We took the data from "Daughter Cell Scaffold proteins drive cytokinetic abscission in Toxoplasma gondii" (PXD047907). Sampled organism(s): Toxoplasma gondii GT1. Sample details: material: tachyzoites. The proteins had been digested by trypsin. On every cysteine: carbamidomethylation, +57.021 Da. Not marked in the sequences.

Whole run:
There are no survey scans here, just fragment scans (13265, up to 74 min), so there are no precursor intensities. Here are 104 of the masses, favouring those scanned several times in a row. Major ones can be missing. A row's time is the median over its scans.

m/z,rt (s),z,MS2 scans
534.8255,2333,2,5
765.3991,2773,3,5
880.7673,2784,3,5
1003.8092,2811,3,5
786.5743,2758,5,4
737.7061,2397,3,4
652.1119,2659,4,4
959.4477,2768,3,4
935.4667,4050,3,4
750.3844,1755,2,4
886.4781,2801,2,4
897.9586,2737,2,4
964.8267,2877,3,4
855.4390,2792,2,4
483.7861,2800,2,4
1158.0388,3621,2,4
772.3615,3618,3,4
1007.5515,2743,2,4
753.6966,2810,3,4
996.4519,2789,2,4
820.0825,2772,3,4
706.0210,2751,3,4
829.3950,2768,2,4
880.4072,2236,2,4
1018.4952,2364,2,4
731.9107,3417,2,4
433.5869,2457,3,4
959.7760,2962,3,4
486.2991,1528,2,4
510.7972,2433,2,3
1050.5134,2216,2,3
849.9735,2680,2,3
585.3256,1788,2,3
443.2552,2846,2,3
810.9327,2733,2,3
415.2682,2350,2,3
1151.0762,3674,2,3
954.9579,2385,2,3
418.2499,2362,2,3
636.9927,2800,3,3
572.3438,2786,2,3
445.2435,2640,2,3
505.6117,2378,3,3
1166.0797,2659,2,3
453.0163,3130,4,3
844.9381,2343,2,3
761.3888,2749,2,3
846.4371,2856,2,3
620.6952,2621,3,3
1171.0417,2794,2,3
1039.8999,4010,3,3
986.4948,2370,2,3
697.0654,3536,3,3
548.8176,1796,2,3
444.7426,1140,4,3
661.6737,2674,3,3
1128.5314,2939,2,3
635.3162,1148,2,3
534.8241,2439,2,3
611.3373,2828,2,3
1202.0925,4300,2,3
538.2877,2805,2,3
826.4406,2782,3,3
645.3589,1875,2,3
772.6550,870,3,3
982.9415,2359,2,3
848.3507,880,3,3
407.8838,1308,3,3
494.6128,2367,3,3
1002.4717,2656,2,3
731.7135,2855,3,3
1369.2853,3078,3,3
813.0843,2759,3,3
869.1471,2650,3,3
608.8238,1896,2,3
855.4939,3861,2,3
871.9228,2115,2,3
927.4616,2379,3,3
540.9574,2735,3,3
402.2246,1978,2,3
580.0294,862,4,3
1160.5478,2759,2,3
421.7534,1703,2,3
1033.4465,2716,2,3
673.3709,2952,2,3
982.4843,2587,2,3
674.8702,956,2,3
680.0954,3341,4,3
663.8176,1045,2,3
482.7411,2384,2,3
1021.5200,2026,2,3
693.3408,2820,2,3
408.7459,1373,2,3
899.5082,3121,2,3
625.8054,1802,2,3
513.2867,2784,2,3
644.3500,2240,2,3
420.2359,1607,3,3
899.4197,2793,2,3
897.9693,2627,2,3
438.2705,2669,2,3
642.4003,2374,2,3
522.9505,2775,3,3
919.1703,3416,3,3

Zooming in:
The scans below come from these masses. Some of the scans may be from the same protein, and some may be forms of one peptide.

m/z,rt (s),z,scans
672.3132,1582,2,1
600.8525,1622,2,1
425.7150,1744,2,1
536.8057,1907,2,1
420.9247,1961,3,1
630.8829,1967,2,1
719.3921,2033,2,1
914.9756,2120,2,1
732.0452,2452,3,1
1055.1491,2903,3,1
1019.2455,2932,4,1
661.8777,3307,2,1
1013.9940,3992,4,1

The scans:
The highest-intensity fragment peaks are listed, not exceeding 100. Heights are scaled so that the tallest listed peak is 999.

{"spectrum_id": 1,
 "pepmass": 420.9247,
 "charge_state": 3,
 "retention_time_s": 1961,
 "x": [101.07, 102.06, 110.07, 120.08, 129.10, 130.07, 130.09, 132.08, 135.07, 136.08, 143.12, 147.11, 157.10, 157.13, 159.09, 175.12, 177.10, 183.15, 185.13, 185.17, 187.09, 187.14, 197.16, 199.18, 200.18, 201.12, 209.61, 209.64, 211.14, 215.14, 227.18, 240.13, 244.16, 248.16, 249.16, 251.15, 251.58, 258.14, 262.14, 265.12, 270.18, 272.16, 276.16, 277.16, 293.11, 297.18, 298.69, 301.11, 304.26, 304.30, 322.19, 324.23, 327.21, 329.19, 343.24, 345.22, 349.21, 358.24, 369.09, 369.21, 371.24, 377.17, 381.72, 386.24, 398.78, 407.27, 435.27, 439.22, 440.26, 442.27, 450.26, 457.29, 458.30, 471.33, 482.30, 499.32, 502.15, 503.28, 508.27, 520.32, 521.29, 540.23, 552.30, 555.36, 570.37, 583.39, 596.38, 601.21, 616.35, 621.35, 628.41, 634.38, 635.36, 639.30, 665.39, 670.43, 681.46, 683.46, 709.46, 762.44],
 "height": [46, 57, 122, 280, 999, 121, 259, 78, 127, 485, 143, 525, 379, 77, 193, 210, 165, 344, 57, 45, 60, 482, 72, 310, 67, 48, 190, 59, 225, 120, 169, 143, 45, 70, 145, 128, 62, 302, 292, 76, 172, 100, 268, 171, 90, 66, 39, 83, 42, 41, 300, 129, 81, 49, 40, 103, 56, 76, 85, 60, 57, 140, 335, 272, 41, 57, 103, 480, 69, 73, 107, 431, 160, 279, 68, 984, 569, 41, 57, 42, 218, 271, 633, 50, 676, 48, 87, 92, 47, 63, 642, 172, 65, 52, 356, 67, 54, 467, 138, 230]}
Candidate: KVTGLPLLYEK (0.99)
Protein: Putative proliferation-associated protein 2G4 (TGGT1_279390, A0A125YVJ6)
Ion assignments: 129.10 (y1-H2O), 499.32 (b5), 552.30 (y4), 147.11 (y1), 136.08 (Y immonium), 439.22 (y3), 665.39 (y5), 381.72 (y6^2), 258.14 (y2-H2O), 471.33 (a5), 386.24 (b4), 276.16 (y2), 130.09 (y1-NH3), 762.44 (y6), 211.14 (b2-NH3), 709.46 (b7), 324.23 (internal LPL), 272.16 (internal TGL), 596.38 (b6), 358.24 (a4), 482.30 (b5-NH3), 200.18 (a2), 369.21 (b4-NH3), 102.06 (E immonium), 681.46 (a7), 298.69 (b6^2)

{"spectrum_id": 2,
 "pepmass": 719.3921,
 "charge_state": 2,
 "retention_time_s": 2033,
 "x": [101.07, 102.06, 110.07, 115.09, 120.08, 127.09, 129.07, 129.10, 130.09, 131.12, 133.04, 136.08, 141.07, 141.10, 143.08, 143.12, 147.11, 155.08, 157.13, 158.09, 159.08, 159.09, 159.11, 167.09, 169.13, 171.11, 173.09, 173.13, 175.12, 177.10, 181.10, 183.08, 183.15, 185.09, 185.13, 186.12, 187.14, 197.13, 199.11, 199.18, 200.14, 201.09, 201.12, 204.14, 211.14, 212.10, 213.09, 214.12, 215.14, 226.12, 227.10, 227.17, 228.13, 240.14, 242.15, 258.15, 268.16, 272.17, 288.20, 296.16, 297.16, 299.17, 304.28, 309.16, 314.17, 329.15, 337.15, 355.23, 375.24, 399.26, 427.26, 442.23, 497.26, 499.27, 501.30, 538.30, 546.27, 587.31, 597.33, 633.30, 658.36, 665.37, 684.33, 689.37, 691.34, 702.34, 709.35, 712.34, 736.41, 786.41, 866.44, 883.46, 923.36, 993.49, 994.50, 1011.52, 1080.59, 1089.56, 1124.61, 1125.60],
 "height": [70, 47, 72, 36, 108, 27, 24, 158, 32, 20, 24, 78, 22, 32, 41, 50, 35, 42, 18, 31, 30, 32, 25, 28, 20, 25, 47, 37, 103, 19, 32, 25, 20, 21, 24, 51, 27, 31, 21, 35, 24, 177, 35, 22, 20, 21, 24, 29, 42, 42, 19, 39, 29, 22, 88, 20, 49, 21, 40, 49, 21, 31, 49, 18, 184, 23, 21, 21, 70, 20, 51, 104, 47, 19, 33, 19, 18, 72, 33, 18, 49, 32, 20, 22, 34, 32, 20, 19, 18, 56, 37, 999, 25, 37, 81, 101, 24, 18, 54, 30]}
Candidate: EAILQPGAAPDSLR (0.99)
Protein: Oxidation resistance protein 1 (TGGT1_262390, S7UYB4)
Ion assignments: 883.46 (y9), 314.17 (b3), 201.09 (b2), 442.23 (y9^2), 175.12 (y1), 1011.52 (y10), 242.15 (internal LQ), 994.50 (y10-NH3), 587.31 (y5), 375.24 (y3), 101.07 (Q immonium), 786.41 (y8), 1124.61 (y11), 427.26 (b4), 296.16 (b3-H2O), 658.36 (y6), 173.09 (a2), 102.06 (a1), 497.26 (y10-H2O^2), 226.12 (internal QP), 155.08 (internal PG), 143.08 (internal AA), 288.20 (y2), 227.17 (internal IL), 866.44 (y9-NH3), 173.13 (internal SL-CO), 115.09 (internal AA-CO), 201.12 (internal SL), 199.18 (internal IL-CO), 158.09 (y1-NH3), 127.09 (internal PG-CO), 183.08 (b2-H2O), 129.07 (internal GA), 213.09 (internal PD), 185.13 (internal AI), 240.14 (internal AAP), 297.16 (internal PGAA), 185.09 (internal PD-CO), 355.23 (internal ILQ), 399.26 (a4), 157.13 (internal AI-CO)

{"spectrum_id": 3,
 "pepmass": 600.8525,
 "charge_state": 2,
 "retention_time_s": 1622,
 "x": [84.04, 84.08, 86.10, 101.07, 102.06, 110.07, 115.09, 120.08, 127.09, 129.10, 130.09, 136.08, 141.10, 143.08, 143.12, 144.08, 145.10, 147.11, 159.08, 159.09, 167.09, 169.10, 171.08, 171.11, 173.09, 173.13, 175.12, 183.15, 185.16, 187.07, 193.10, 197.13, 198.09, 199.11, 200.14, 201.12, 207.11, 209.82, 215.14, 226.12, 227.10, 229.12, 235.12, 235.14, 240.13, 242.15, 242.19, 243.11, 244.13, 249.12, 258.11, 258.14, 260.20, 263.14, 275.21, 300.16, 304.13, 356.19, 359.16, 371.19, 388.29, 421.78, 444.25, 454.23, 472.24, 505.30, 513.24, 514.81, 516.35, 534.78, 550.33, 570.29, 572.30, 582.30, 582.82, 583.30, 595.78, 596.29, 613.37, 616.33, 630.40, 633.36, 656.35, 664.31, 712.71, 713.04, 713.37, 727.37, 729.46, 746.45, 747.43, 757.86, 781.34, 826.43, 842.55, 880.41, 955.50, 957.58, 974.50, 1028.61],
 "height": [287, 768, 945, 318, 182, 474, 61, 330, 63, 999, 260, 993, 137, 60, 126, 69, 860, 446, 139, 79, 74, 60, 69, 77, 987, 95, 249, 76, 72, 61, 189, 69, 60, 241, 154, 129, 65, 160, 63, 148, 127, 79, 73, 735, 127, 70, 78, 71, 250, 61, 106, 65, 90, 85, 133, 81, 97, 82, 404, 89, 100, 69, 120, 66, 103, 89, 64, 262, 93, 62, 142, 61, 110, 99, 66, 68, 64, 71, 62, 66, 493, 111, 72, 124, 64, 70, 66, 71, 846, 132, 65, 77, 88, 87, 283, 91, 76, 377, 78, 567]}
Candidate: TAADIVNGALKK (0.99)
Protein: Putative proliferation-associated protein 2G4 (TGGT1_279390, A0A125YVJ6)
Ion assignments: 129.10 (y1-H2O), 173.09 (b2), 86.10 (L/I immonium), 145.10 (a2), 729.46 (y7), 84.08 (K-NH3 immonium), 1028.61 (y10), 630.40 (y6), 147.11 (y1), 359.16 (b4), 957.58 (y9), 842.55 (y8), 514.81 (y10^2), 130.09 (y1-NH3), 244.13 (b3), 226.12 (b3-H2O), 550.33 (y11^2), 159.08 (internal AD-CO), 275.21 (y2), 201.12 (internal DI-CO), 444.25 (a5), 258.11 (internal AAD), 472.24 (b5), 388.29 (y3), 516.35 (y5), 371.19 (internal AADI), 356.19 (internal NGAL), 300.16 (internal ADI), 229.12 (internal DI), 242.19 (internal LK), 243.11 (internal NGA), 242.15 (internal GAL), 421.78 (y8^2), 454.23 (b5-H2O), 613.37 (y6-NH3), 187.07 (internal AD), 115.09 (internal AA-CO), 143.08 (internal AA)

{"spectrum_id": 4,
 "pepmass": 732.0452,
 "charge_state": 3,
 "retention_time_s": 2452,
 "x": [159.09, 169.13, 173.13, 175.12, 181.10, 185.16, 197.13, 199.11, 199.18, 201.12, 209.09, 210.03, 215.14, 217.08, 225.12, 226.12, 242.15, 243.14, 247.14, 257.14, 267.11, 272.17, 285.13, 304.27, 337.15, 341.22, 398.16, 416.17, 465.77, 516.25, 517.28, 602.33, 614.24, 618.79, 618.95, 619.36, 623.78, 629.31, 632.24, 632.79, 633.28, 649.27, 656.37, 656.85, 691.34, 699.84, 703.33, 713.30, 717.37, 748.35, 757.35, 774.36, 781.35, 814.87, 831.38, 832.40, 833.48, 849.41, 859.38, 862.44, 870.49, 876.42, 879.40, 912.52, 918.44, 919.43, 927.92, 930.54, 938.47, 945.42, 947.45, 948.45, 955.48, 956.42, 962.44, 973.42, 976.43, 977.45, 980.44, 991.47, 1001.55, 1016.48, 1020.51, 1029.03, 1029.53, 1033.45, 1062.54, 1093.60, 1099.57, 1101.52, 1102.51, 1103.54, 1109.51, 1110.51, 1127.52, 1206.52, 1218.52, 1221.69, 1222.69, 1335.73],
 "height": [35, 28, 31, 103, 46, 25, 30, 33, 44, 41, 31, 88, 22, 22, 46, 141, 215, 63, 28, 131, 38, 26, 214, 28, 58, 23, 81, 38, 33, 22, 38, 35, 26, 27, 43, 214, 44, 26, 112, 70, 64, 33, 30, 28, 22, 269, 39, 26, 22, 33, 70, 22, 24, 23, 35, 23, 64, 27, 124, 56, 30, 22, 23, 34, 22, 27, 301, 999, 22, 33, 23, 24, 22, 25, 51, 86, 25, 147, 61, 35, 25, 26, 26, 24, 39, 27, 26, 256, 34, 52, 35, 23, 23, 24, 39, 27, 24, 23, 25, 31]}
Candidate: HFMSEVQNKYPTLPFSLR (0.99)
Protein: Putative proliferation-associated protein 2G4 (TGGT1_279390, A0A125YVJ6)
Ion assignments: 930.54 (y8), 1093.60 (y9), 619.36 (y5), 285.13 (b2), 257.14 (a2), 859.38 (b7), 632.24 (b5), 175.12 (y1), 973.42 (b8), 398.16 (b3-H2O), 632.79 (b10^2), 833.48 (y7), 243.14 (internal NK), 1101.52 (b9), 181.10 (internal PT-H2O), 623.78 (b10-H2O^2), 201.12 (internal SL), 1029.53 (y17^2 M+1), 416.17 (b3), 602.33 (y5-NH3), 831.38 (a7), 912.52 (y8-H2O), 465.77 (y8^2), 945.42 (a8), 199.11 (internal PT), 1335.73 (y11), 173.13 (internal SL-CO), 197.13 (internal TL-H2O), 1020.51 (y17-NH3^2), 713.30 (b6-H2O), 614.24 (b5-H2O), 1222.69 (y10 M+1), 1029.03 (y17^2), 1221.69 (y10), 215.14 (internal TL), 955.48 (y16^2), 217.08 (internal SE)

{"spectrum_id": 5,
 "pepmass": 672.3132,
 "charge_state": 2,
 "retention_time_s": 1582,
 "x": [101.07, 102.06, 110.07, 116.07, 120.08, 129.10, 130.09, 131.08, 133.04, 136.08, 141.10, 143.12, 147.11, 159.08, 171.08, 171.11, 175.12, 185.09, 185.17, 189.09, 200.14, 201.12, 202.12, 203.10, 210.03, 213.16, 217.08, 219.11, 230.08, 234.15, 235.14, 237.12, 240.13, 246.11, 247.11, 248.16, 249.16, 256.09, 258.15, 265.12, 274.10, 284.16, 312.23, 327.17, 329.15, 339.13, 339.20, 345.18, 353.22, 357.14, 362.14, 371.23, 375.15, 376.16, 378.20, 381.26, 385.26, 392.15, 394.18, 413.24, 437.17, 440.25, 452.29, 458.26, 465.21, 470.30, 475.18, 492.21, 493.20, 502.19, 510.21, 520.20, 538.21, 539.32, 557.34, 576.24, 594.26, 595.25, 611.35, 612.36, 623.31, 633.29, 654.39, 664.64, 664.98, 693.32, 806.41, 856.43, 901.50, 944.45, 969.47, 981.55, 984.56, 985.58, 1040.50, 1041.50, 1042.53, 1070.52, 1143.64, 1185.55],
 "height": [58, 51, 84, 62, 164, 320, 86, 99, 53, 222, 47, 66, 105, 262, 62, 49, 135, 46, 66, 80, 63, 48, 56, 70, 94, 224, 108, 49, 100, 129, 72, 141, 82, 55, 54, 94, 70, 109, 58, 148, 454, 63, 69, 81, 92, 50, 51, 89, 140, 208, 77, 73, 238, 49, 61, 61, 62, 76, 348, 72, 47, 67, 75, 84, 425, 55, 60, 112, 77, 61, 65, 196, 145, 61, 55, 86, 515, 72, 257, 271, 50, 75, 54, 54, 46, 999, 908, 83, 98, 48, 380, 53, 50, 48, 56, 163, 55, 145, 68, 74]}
Candidate: TGDTYIVEACSK (0.99)
Protein: Putative proliferation-associated protein 2G4 (TGGT1_279390, A0A125YVJ6)
Ion assignments: 693.32 (y6), 806.41 (y7), 594.26 (y5), 274.10 (b3), 465.21 (y4), 969.47 (y8), 394.18 (y3), 129.10 (y1-H2O), 159.08 (b2), 375.15 (b4), 213.16 (internal IV), 136.08 (Y immonium), 357.14 (b4-H2O), 520.20 (b5-H2O), 265.12 (internal TY), 538.21 (b5), 1070.52 (y9), 237.12 (internal TY-CO), 234.15 (y2), 256.09 (b3-H2O), 217.08 (internal DT), 147.11 (y1), 131.08 (a2), 130.09 (y1-NH3), 189.09 (internal DT-CO), 633.29 (b6-H2O), 1185.55 (y10), 413.24 (internal IVEA), 185.17 (internal IV-CO), 378.20 (internal TYI), 246.11 (a3), 247.11 (internal TY-H2O), 133.04 (C(cam) immonium), 102.06 (E immonium), 437.17 (internal GDTY)

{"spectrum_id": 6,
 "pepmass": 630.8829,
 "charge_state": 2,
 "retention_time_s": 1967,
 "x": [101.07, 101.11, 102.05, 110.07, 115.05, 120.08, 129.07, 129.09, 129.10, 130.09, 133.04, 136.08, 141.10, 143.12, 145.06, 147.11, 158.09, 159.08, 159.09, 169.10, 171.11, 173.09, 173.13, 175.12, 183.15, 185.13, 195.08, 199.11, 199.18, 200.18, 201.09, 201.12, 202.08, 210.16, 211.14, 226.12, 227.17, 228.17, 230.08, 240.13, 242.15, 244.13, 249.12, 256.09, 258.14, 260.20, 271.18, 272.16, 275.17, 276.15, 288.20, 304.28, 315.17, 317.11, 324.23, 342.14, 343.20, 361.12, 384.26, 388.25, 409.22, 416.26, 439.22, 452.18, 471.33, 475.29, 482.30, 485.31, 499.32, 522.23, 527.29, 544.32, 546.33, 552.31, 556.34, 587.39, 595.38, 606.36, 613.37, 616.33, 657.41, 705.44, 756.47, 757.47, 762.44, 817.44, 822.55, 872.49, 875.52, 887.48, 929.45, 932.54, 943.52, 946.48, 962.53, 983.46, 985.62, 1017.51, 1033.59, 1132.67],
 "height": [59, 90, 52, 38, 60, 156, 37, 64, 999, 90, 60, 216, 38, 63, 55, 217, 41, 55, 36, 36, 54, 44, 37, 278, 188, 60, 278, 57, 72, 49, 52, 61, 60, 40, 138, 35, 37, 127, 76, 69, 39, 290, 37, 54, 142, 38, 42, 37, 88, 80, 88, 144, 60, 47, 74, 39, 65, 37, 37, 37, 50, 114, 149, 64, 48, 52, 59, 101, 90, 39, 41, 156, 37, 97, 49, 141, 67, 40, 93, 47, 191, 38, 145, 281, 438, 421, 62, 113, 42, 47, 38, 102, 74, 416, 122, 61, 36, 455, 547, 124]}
The same neutral mass as scan 1, at another charge and at about the same time. Recurring here: that scan's b5, y1, y2, y3, y4 and y6.
Candidate: KVTGLPLLYEK (0.99)
Protein: Putative proliferation-associated protein 2G4 (TGGT1_279390, A0A125YVJ6)
Ion assignments: 129.10 (y1-H2O), 1033.59 (y9), 762.44 (y6), 147.11 (y1), 136.08 (Y immonium), 439.22 (y3), 258.14 (y2-H2O), 211.14 (b2-NH3), 228.17 (b2), 1132.67 (y10), 932.54 (y8), 552.31 (y4), 499.32 (b5), 101.11 (a1), 130.09 (y1-NH3), 276.15 (y2), 324.23 (internal LPL), 822.55 (b8), 482.30 (b5-NH3), 102.05 (E immonium), 200.18 (a2), 471.33 (a5), 616.33 (internal PLLYE), 875.52 (y7), 210.16 (b2-H2O), 272.16 (internal TGL), 985.62 (b9)
Another precursor seems to contribute: SGVAECLQQLR [z=2] - 145.06 (b2), 175.12 (y1), 244.13 (b3), 288.20 (y2), 315.17 (b4), 416.26 (y3), 544.32 (y4), 817.44 (y6), 946.48 (y7), 1017.51 (y8)

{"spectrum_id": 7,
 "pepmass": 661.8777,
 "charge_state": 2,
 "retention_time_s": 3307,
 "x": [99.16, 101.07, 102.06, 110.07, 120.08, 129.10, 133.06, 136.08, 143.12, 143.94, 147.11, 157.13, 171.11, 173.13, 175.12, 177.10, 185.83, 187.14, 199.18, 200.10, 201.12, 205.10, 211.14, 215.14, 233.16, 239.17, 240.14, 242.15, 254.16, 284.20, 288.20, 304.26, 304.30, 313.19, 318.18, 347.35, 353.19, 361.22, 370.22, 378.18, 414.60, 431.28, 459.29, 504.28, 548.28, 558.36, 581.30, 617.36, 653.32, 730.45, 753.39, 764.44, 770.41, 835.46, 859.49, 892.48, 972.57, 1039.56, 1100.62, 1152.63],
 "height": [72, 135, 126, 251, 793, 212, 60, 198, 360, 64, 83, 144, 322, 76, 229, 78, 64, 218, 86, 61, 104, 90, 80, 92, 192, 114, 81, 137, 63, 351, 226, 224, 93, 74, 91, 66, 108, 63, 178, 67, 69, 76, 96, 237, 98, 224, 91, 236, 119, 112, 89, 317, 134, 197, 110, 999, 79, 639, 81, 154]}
Candidate: GILFGAFLSEIR (0.99)
Protein: Oxidation resistance protein 1 (TGGT1_262390, S7UYB4)
Ion assignments: 892.48 (y8), 120.08 (F immonium), 1039.56 (y9), 143.12 (a2), 284.20 (b3), 171.11 (b2), 764.44 (y6), 504.28 (y4), 617.36 (y5), 175.12 (y1), 288.20 (y2), 835.46 (y7), 1152.63 (y10), 102.06 (E immonium), 201.12 (internal LS), 318.18 (internal LFG), 205.10 (internal FG), 177.10 (internal FG-CO), 173.13 (internal LS-CO)

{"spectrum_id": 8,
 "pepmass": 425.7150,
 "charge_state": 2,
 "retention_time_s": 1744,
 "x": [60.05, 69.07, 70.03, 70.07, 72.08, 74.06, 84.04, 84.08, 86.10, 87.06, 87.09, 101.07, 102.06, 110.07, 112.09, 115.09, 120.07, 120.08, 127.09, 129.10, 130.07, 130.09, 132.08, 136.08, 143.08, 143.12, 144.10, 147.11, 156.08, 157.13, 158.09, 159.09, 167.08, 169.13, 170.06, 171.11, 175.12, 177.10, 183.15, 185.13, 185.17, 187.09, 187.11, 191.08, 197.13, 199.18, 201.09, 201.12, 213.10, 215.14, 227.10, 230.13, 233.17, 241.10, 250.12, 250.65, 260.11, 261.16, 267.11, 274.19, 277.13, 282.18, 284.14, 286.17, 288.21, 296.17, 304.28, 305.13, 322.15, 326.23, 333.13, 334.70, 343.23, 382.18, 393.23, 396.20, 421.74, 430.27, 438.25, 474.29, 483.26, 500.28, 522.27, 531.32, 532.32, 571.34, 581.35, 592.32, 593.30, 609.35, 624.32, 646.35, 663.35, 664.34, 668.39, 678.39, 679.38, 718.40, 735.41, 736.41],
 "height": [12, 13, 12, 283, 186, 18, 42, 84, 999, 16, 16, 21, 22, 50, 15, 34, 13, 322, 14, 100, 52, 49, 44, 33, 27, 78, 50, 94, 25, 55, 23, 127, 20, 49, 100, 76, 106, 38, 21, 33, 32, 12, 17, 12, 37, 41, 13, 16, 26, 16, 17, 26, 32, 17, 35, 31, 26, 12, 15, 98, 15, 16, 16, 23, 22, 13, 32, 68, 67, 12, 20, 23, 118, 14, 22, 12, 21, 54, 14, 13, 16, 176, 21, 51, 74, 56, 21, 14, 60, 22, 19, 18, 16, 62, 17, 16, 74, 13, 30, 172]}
Candidate: WAAEFAR (0.85)
Protein: Oxidation resistance protein 1 (TGGT1_262390, S7UYB4)
Ion assignments: 120.08 (F immonium), 159.09 (W immonium), 175.12 (y1), 664.34 (y6), 593.30 (y5), 84.04 (E-H2O immonium), 230.13 (a2), 158.09 (y1-NH3), 102.06 (E immonium), 393.23 (y3), 522.27 (y4), 112.09 (R-NH3 immonium)
Another precursor seems to contribute: LGFTSPVK [z=2] - 147.11 (y1), 171.11 (b2), 343.23 (y3), 430.27 (y4), 531.32 (y5), 678.39 (y6), 735.41 (y7)

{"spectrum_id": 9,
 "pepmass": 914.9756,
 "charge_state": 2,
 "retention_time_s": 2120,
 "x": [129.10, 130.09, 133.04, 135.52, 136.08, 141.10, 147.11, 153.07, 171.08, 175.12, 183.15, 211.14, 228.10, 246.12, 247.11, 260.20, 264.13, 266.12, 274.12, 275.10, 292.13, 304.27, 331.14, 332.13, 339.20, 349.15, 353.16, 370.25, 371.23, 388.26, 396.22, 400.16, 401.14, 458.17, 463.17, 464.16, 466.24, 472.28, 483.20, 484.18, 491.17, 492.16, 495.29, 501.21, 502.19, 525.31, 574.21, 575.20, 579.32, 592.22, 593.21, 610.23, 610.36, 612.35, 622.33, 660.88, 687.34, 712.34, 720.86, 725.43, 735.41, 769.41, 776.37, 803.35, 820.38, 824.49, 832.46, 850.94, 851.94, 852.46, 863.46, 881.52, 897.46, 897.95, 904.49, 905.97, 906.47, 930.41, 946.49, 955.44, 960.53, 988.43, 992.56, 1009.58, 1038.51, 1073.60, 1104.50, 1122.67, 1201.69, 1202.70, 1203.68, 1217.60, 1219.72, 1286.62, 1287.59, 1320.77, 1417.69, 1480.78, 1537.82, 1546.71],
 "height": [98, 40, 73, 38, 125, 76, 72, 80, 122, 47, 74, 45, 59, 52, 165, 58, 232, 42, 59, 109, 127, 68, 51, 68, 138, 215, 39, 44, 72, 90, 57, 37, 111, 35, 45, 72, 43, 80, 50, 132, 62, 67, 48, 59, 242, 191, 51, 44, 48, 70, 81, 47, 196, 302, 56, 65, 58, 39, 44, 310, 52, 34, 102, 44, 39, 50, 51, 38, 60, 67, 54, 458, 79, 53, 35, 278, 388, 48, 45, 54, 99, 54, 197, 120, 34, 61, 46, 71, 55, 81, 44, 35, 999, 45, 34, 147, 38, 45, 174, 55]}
Candidate: QYGCTPLQGVLSHQLK (0.99)
Protein: Putative proliferation-associated protein 2G4 (TGGT1_279390, A0A125YVJ6)
Ion assignments: 1219.72 (y11), 881.52 (y8), 906.47 (precursor-NH3^2), 725.43 (y6), 612.35 (y5), 905.97 (precursor-H2O^2), 264.13 (a2), 349.15 (b3), 992.56 (y9-NH3), 610.36 (y11^2), 525.31 (y4), 1537.82 (y14), 1320.77 (y12), 339.20 (internal PLQ), 292.13 (b2), 136.08 (Y immonium), 1009.58 (y9), 275.10 (b2-NH3), 776.37 (b14-H2O^2), 129.10 (y1-H2O), 388.26 (y3), 593.21 (b5-NH3), 1202.70 (y11-NH3), 183.15 (internal PL-CO), 133.04 (C(cam) immonium), 147.11 (y1), 371.23 (y3-NH3), 1122.67 (y10), 592.22 (b5-H2O), 332.13 (b3-NH3), 492.16 (b4-NH3), 660.88 (y12^2), 491.17 (b4-H2O), 274.12 (b2-H2O), 260.20 (y2), 396.22 (internal PLQG), 1201.69 (y11-H2O), 988.43 (b9-NH3), 331.14 (b3-H2O), 824.49 (y7), 495.29 (internal PLQGV), 930.41 (b8-H2O), 610.23 (b5), 1104.50 (b10), 1286.62 (b12-H2O), 1480.78 (y13), 211.14 (internal PL), 803.35 (b7-NH3), 370.25 (y3-H2O), 466.24 (internal LSHQ), 266.12 (internal HQ), 130.09 (y1-NH3), 353.16 (internal SHQ), 712.34 (b13-H2O^2), 850.94 (y15^2), 1217.60 (b11), 769.41 (y14^2), 1287.59 (b12-NH3)

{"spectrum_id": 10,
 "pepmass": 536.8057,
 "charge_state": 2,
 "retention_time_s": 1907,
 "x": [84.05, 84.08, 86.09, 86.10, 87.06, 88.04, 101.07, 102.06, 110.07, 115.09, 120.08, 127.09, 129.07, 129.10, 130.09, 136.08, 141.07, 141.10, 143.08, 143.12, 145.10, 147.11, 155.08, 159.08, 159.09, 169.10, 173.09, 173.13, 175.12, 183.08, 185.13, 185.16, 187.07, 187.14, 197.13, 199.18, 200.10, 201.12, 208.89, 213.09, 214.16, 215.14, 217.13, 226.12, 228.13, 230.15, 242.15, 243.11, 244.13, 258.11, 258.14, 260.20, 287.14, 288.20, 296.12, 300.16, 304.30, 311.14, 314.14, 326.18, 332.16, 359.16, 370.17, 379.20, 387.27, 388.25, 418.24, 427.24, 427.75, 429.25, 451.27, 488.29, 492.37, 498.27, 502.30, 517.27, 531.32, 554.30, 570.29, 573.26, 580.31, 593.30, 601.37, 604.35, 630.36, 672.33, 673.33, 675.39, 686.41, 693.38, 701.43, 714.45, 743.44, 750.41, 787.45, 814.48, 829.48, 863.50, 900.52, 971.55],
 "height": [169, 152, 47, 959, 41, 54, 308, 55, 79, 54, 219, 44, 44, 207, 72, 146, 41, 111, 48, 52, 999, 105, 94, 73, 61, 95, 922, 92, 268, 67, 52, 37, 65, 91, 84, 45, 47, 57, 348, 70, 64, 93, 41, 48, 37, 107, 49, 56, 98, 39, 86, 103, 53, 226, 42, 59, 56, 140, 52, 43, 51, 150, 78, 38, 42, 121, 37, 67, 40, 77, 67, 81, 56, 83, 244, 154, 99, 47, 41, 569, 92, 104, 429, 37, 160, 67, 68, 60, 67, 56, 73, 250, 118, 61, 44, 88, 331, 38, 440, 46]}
Relative to scan 3, this peptide measures about 128.09 Da lighter. Shared peaks include that scan's b2, b3, b4 and y1. Shifted by that mass: that scan's y3 to 260.20 (y2 here), y5 to 388.25 (y4 here), y6 to 502.30 (y5 here), y7 to 601.37 (y6 here), y8 to 714.45 (y7 here).
Candidate: TAADIVNGALK (0.99)
Protein: Putative proliferation-associated protein 2G4 (TGGT1_279390, A0A125YVJ6)
Ion assignments: 145.10 (a2), 86.10 (L/I immonium), 173.09 (b2), 900.52 (y9), 601.37 (y6), 829.48 (y8), 101.07 (internal GA-CO), 714.45 (y7), 502.30 (y5), 129.10 (y1-H2O), 84.08 (K-NH3 immonium), 359.16 (b4), 388.25 (y4), 147.11 (y1), 260.20 (y2), 244.13 (b3), 155.08 (b2-H2O), 159.08 (internal AD-CO), 130.09 (y1-NH3), 187.07 (internal AD), 300.16 (internal ADI), 243.11 (internal NGA), 88.04 (D immonium), 115.09 (internal AA-CO), 185.13 (internal AL), 242.15 (internal GAL), 143.08 (internal AA), 226.12 (b3-H2O), 971.55 (y10), 129.07 (internal GA), 87.06 (N immonium), 258.11 (internal AAD)

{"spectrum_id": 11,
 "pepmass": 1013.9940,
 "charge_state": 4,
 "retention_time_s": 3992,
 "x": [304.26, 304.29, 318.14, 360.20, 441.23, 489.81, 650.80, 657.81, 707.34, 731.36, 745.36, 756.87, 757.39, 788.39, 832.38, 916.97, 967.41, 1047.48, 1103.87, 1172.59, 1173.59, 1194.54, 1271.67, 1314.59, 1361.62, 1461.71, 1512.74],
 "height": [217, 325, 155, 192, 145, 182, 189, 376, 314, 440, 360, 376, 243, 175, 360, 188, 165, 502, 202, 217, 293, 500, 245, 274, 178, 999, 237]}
Candidate: VDLGCHIDGYIAVVAYTVVCDASLPGIFGGTSGAQEQGR (0.60)
Protein: Putative proliferation-associated protein 2G4 (TGGT1_279390, A0A125YVJ6), if the peptide is right
Ion assignments: 1461.71 (y15), 1047.48 (y11), 1194.54 (y12), 731.36 (y15^2), 657.81 (b12^2), 756.87 (b14^2), 745.36 (y7), 832.38 (y8), 707.34 (b13^2), 1314.59 (b12), 1512.74 (b14), 360.20 (y3)

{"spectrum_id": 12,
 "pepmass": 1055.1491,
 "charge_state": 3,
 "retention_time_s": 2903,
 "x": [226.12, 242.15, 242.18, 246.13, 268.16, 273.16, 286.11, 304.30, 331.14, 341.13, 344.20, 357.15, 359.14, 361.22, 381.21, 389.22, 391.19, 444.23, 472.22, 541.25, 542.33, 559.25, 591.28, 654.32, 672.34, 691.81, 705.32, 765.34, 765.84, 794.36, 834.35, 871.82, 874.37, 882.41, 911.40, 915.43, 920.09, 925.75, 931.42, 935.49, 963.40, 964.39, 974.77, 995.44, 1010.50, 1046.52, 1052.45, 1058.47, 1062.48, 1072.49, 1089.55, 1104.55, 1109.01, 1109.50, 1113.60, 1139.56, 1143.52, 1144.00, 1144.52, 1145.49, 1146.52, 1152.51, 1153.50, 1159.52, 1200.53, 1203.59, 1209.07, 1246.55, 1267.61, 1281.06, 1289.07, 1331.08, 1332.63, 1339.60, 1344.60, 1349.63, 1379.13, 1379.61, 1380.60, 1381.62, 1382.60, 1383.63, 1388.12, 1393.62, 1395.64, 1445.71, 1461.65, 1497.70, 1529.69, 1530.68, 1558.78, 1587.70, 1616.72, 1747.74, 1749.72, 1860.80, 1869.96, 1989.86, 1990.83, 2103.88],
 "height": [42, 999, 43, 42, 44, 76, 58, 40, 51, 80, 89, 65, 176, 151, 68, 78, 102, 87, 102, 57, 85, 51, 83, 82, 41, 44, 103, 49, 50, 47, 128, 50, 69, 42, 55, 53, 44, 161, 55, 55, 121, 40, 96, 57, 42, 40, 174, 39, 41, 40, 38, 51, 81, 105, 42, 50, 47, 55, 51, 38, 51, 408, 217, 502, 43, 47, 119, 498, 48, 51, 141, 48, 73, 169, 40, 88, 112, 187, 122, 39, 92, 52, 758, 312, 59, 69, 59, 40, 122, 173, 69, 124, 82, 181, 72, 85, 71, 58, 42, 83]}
Candidate: GIAFPTCISINEICGHFSPVEENAETDR (0.99)
Protein: Putative proliferation-associated protein 2G4 (TGGT1_279390, A0A125YVJ6)
Ion assignments: 242.15 (b3), 1388.12 (y24^2), 1159.52 (y10), 1246.55 (y11), 1152.51 (y20^2), 1393.62 (y12), 1379.61 (y24-NH3^2), 1747.74 (y15), 359.14 (internal PTC), 1052.45 (y18^2), 1530.68 (y13), 1339.60 (y23^2), 361.22 (a4), 1289.07 (y22^2), 834.35 (y7), 1587.70 (y14), 963.40 (y8), 1209.07 (y21^2), 1379.13 (y24-H2O^2), 705.32 (y6), 391.19 (y3), 472.22 (internal PTCI), 974.77 (y25^3), 1860.80 (y16), 591.28 (y5), 2103.88 (y18), 1616.72 (b15-NH3), 1109.01 (y19^2), 341.13 (internal PTC-H2O), 389.22 (b4), 874.37 (y15^2), 1461.65 (y25^2), 1989.86 (y17), 995.44 (y17^2), 1144.00 (y20-NH3^2), 559.25 (internal PTCIS), 331.14 (internal ICG), 765.84 (y13^2), 1331.08 (y23-NH3^2), 1143.52 (y20-H2O^2), 794.36 (y14^2), 1200.53 (y21-NH3^2), 672.34 (internal PTCISI), 1062.48 (y9)

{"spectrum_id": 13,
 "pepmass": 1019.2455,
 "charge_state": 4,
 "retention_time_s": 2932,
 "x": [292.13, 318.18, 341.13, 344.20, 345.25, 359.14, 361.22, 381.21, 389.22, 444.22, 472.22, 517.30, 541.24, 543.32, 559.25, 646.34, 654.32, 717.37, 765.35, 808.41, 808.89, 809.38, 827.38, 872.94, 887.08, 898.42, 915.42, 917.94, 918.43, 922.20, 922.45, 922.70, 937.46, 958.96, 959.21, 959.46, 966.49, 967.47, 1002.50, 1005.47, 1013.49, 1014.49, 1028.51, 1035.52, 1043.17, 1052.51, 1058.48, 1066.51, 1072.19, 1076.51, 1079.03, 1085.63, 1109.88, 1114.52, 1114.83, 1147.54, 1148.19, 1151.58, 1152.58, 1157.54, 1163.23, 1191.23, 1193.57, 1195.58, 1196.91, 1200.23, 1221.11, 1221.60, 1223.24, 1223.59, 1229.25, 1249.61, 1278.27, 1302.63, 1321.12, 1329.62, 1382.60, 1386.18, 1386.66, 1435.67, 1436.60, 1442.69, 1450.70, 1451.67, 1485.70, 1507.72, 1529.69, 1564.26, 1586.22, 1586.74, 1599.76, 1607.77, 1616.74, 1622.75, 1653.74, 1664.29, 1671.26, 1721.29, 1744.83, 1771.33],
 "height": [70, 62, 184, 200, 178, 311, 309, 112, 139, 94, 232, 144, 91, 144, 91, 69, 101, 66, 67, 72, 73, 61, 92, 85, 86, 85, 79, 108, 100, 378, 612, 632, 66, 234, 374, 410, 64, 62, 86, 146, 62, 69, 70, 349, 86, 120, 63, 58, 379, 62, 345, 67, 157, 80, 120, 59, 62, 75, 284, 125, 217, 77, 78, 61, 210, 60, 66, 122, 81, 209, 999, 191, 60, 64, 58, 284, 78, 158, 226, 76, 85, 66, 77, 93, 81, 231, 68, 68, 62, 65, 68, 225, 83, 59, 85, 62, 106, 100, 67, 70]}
Against scan 12, this peptide measures about 910.53 Da heavier. Shared peaks include that scan's b4. Shifted by that mass, divided by the ion's charge: that scan's y13^2 to 1221.11 (y22^2 here), y14^2 to 1249.61 (y23^2 here), y15^2 to 1329.62 (y24^2 here), y17^2 to 1450.70 (y26^2 here), y18^2 to 1507.72 (y27^2 here).
Candidate: GIAFPTCISINEICGHFSPVEENAETDRVLAEGDVVK (0.99)
Protein: Putative proliferation-associated protein 2G4 (TGGT1_279390, A0A125YVJ6)
Ion assignments: 1229.25 (y33^3), 959.46 (b17^2), 1072.19 (y29^3), 959.21 (y34^4 M+1), 1035.52 (y19^2), 1079.03 (y20^2), 359.14 (internal PTC), 361.22 (a4), 1329.62 (y24^2), 1152.58 (y21^2), 958.96 (y34^4), 472.22 (internal PTCI), 1507.72 (y27^2), 1607.77 (y29^2), 1163.23 (y31^3), 1196.91 (y32^3), 1249.61 (y23^2), 341.13 (internal PTC-H2O), 345.25 (y3), 1386.18 (y25^2), 1109.88 (y30^3), 1005.47 (y27^3), 543.32 (y10^2), 517.30 (y5), 389.22 (b4), 1157.54 (b11-NH3), 1221.60 (y22^2 M+1), 1043.17 (y28^3), 872.94 (y16^2), 1616.74 (b15-NH3), 1450.70 (y26^2), 808.41 (y15^2), 646.34 (y6), 1564.26 (y28^2), 1085.63 (y10), 937.46 (y17^2), 1221.11 (y22^2), 717.37 (y7), 967.47 (y26^3), 1664.29 (y30^2), 1278.27 (y34^3), 1622.75 (b29^2), 1321.12 (y24-NH3^2)

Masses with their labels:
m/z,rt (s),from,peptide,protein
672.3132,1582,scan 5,TGDTYIVEACSK,Putative proliferation-associated protein 2G4 (A0A125YVJ6)
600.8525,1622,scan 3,TAADIVNGALKK,Putative proliferation-associated protein 2G4 (A0A125YVJ6)
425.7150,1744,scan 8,WAAEFAR,Oxidation resistance protein 1 (S7UYB4)
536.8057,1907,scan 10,TAADIVNGALK,Putative proliferation-associated protein 2G4 (A0A125YVJ6)
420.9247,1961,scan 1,KVTGLPLLYEK,Putative proliferation-associated protein 2G4 (A0A125YVJ6)
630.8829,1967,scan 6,KVTGLPLLYEK,Putative proliferation-associated protein 2G4 (A0A125YVJ6)
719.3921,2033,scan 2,EAILQPGAAPDSLR,Oxidation resistance protein 1 (S7UYB4)
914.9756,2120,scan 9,QYGCTPLQGVLSHQLK,Putative proliferation-associated protein 2G4 (A0A125YVJ6)
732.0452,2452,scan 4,HFMSEVQNKYPTLPFSLR,Putative proliferation-associated protein 2G4 (A0A125YVJ6)
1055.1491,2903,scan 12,GIAFPTCISINEICGHFSPVEENAETDR,Putative proliferation-associated protein 2G4 (A0A125YVJ6)
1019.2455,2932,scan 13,GIAFPTCISINEICGHFSPVEENAETDRVLAEGDVVK,Putative proliferation-associated protein 2G4 (A0A125YVJ6)
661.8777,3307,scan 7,GILFGAFLSEIR,Oxidation resistance protein 1 (S7UYB4)
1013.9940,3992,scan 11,VDLGCHIDGYIAVVAYTVVCDASLPGIFGGTSGAQEQGR (uncertain),"Putative proliferation-associated protein 2G4 (A0A125YVJ6), if the peptide is right"

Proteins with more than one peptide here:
- Scans 1, 3, 4, 5, 6, 9, 10, 12 and 13: 8 peptides of Putative proliferation-associated protein 2G4 (TGGT1_279390, A0A125YVJ6). These scans cover residues 85-96, 113-124, 138-174, 255-270, 343-360 and 411-421 of its 462 residues. Scan 11 may belong here too.
- Scans 2, 7 and 8: 3 peptides of Oxidation resistance protein 1 (TGGT1_262390, S7UYB4). These scans cover residues 180-193, 1035-1041 and 1280-1291 of its 1392 residues.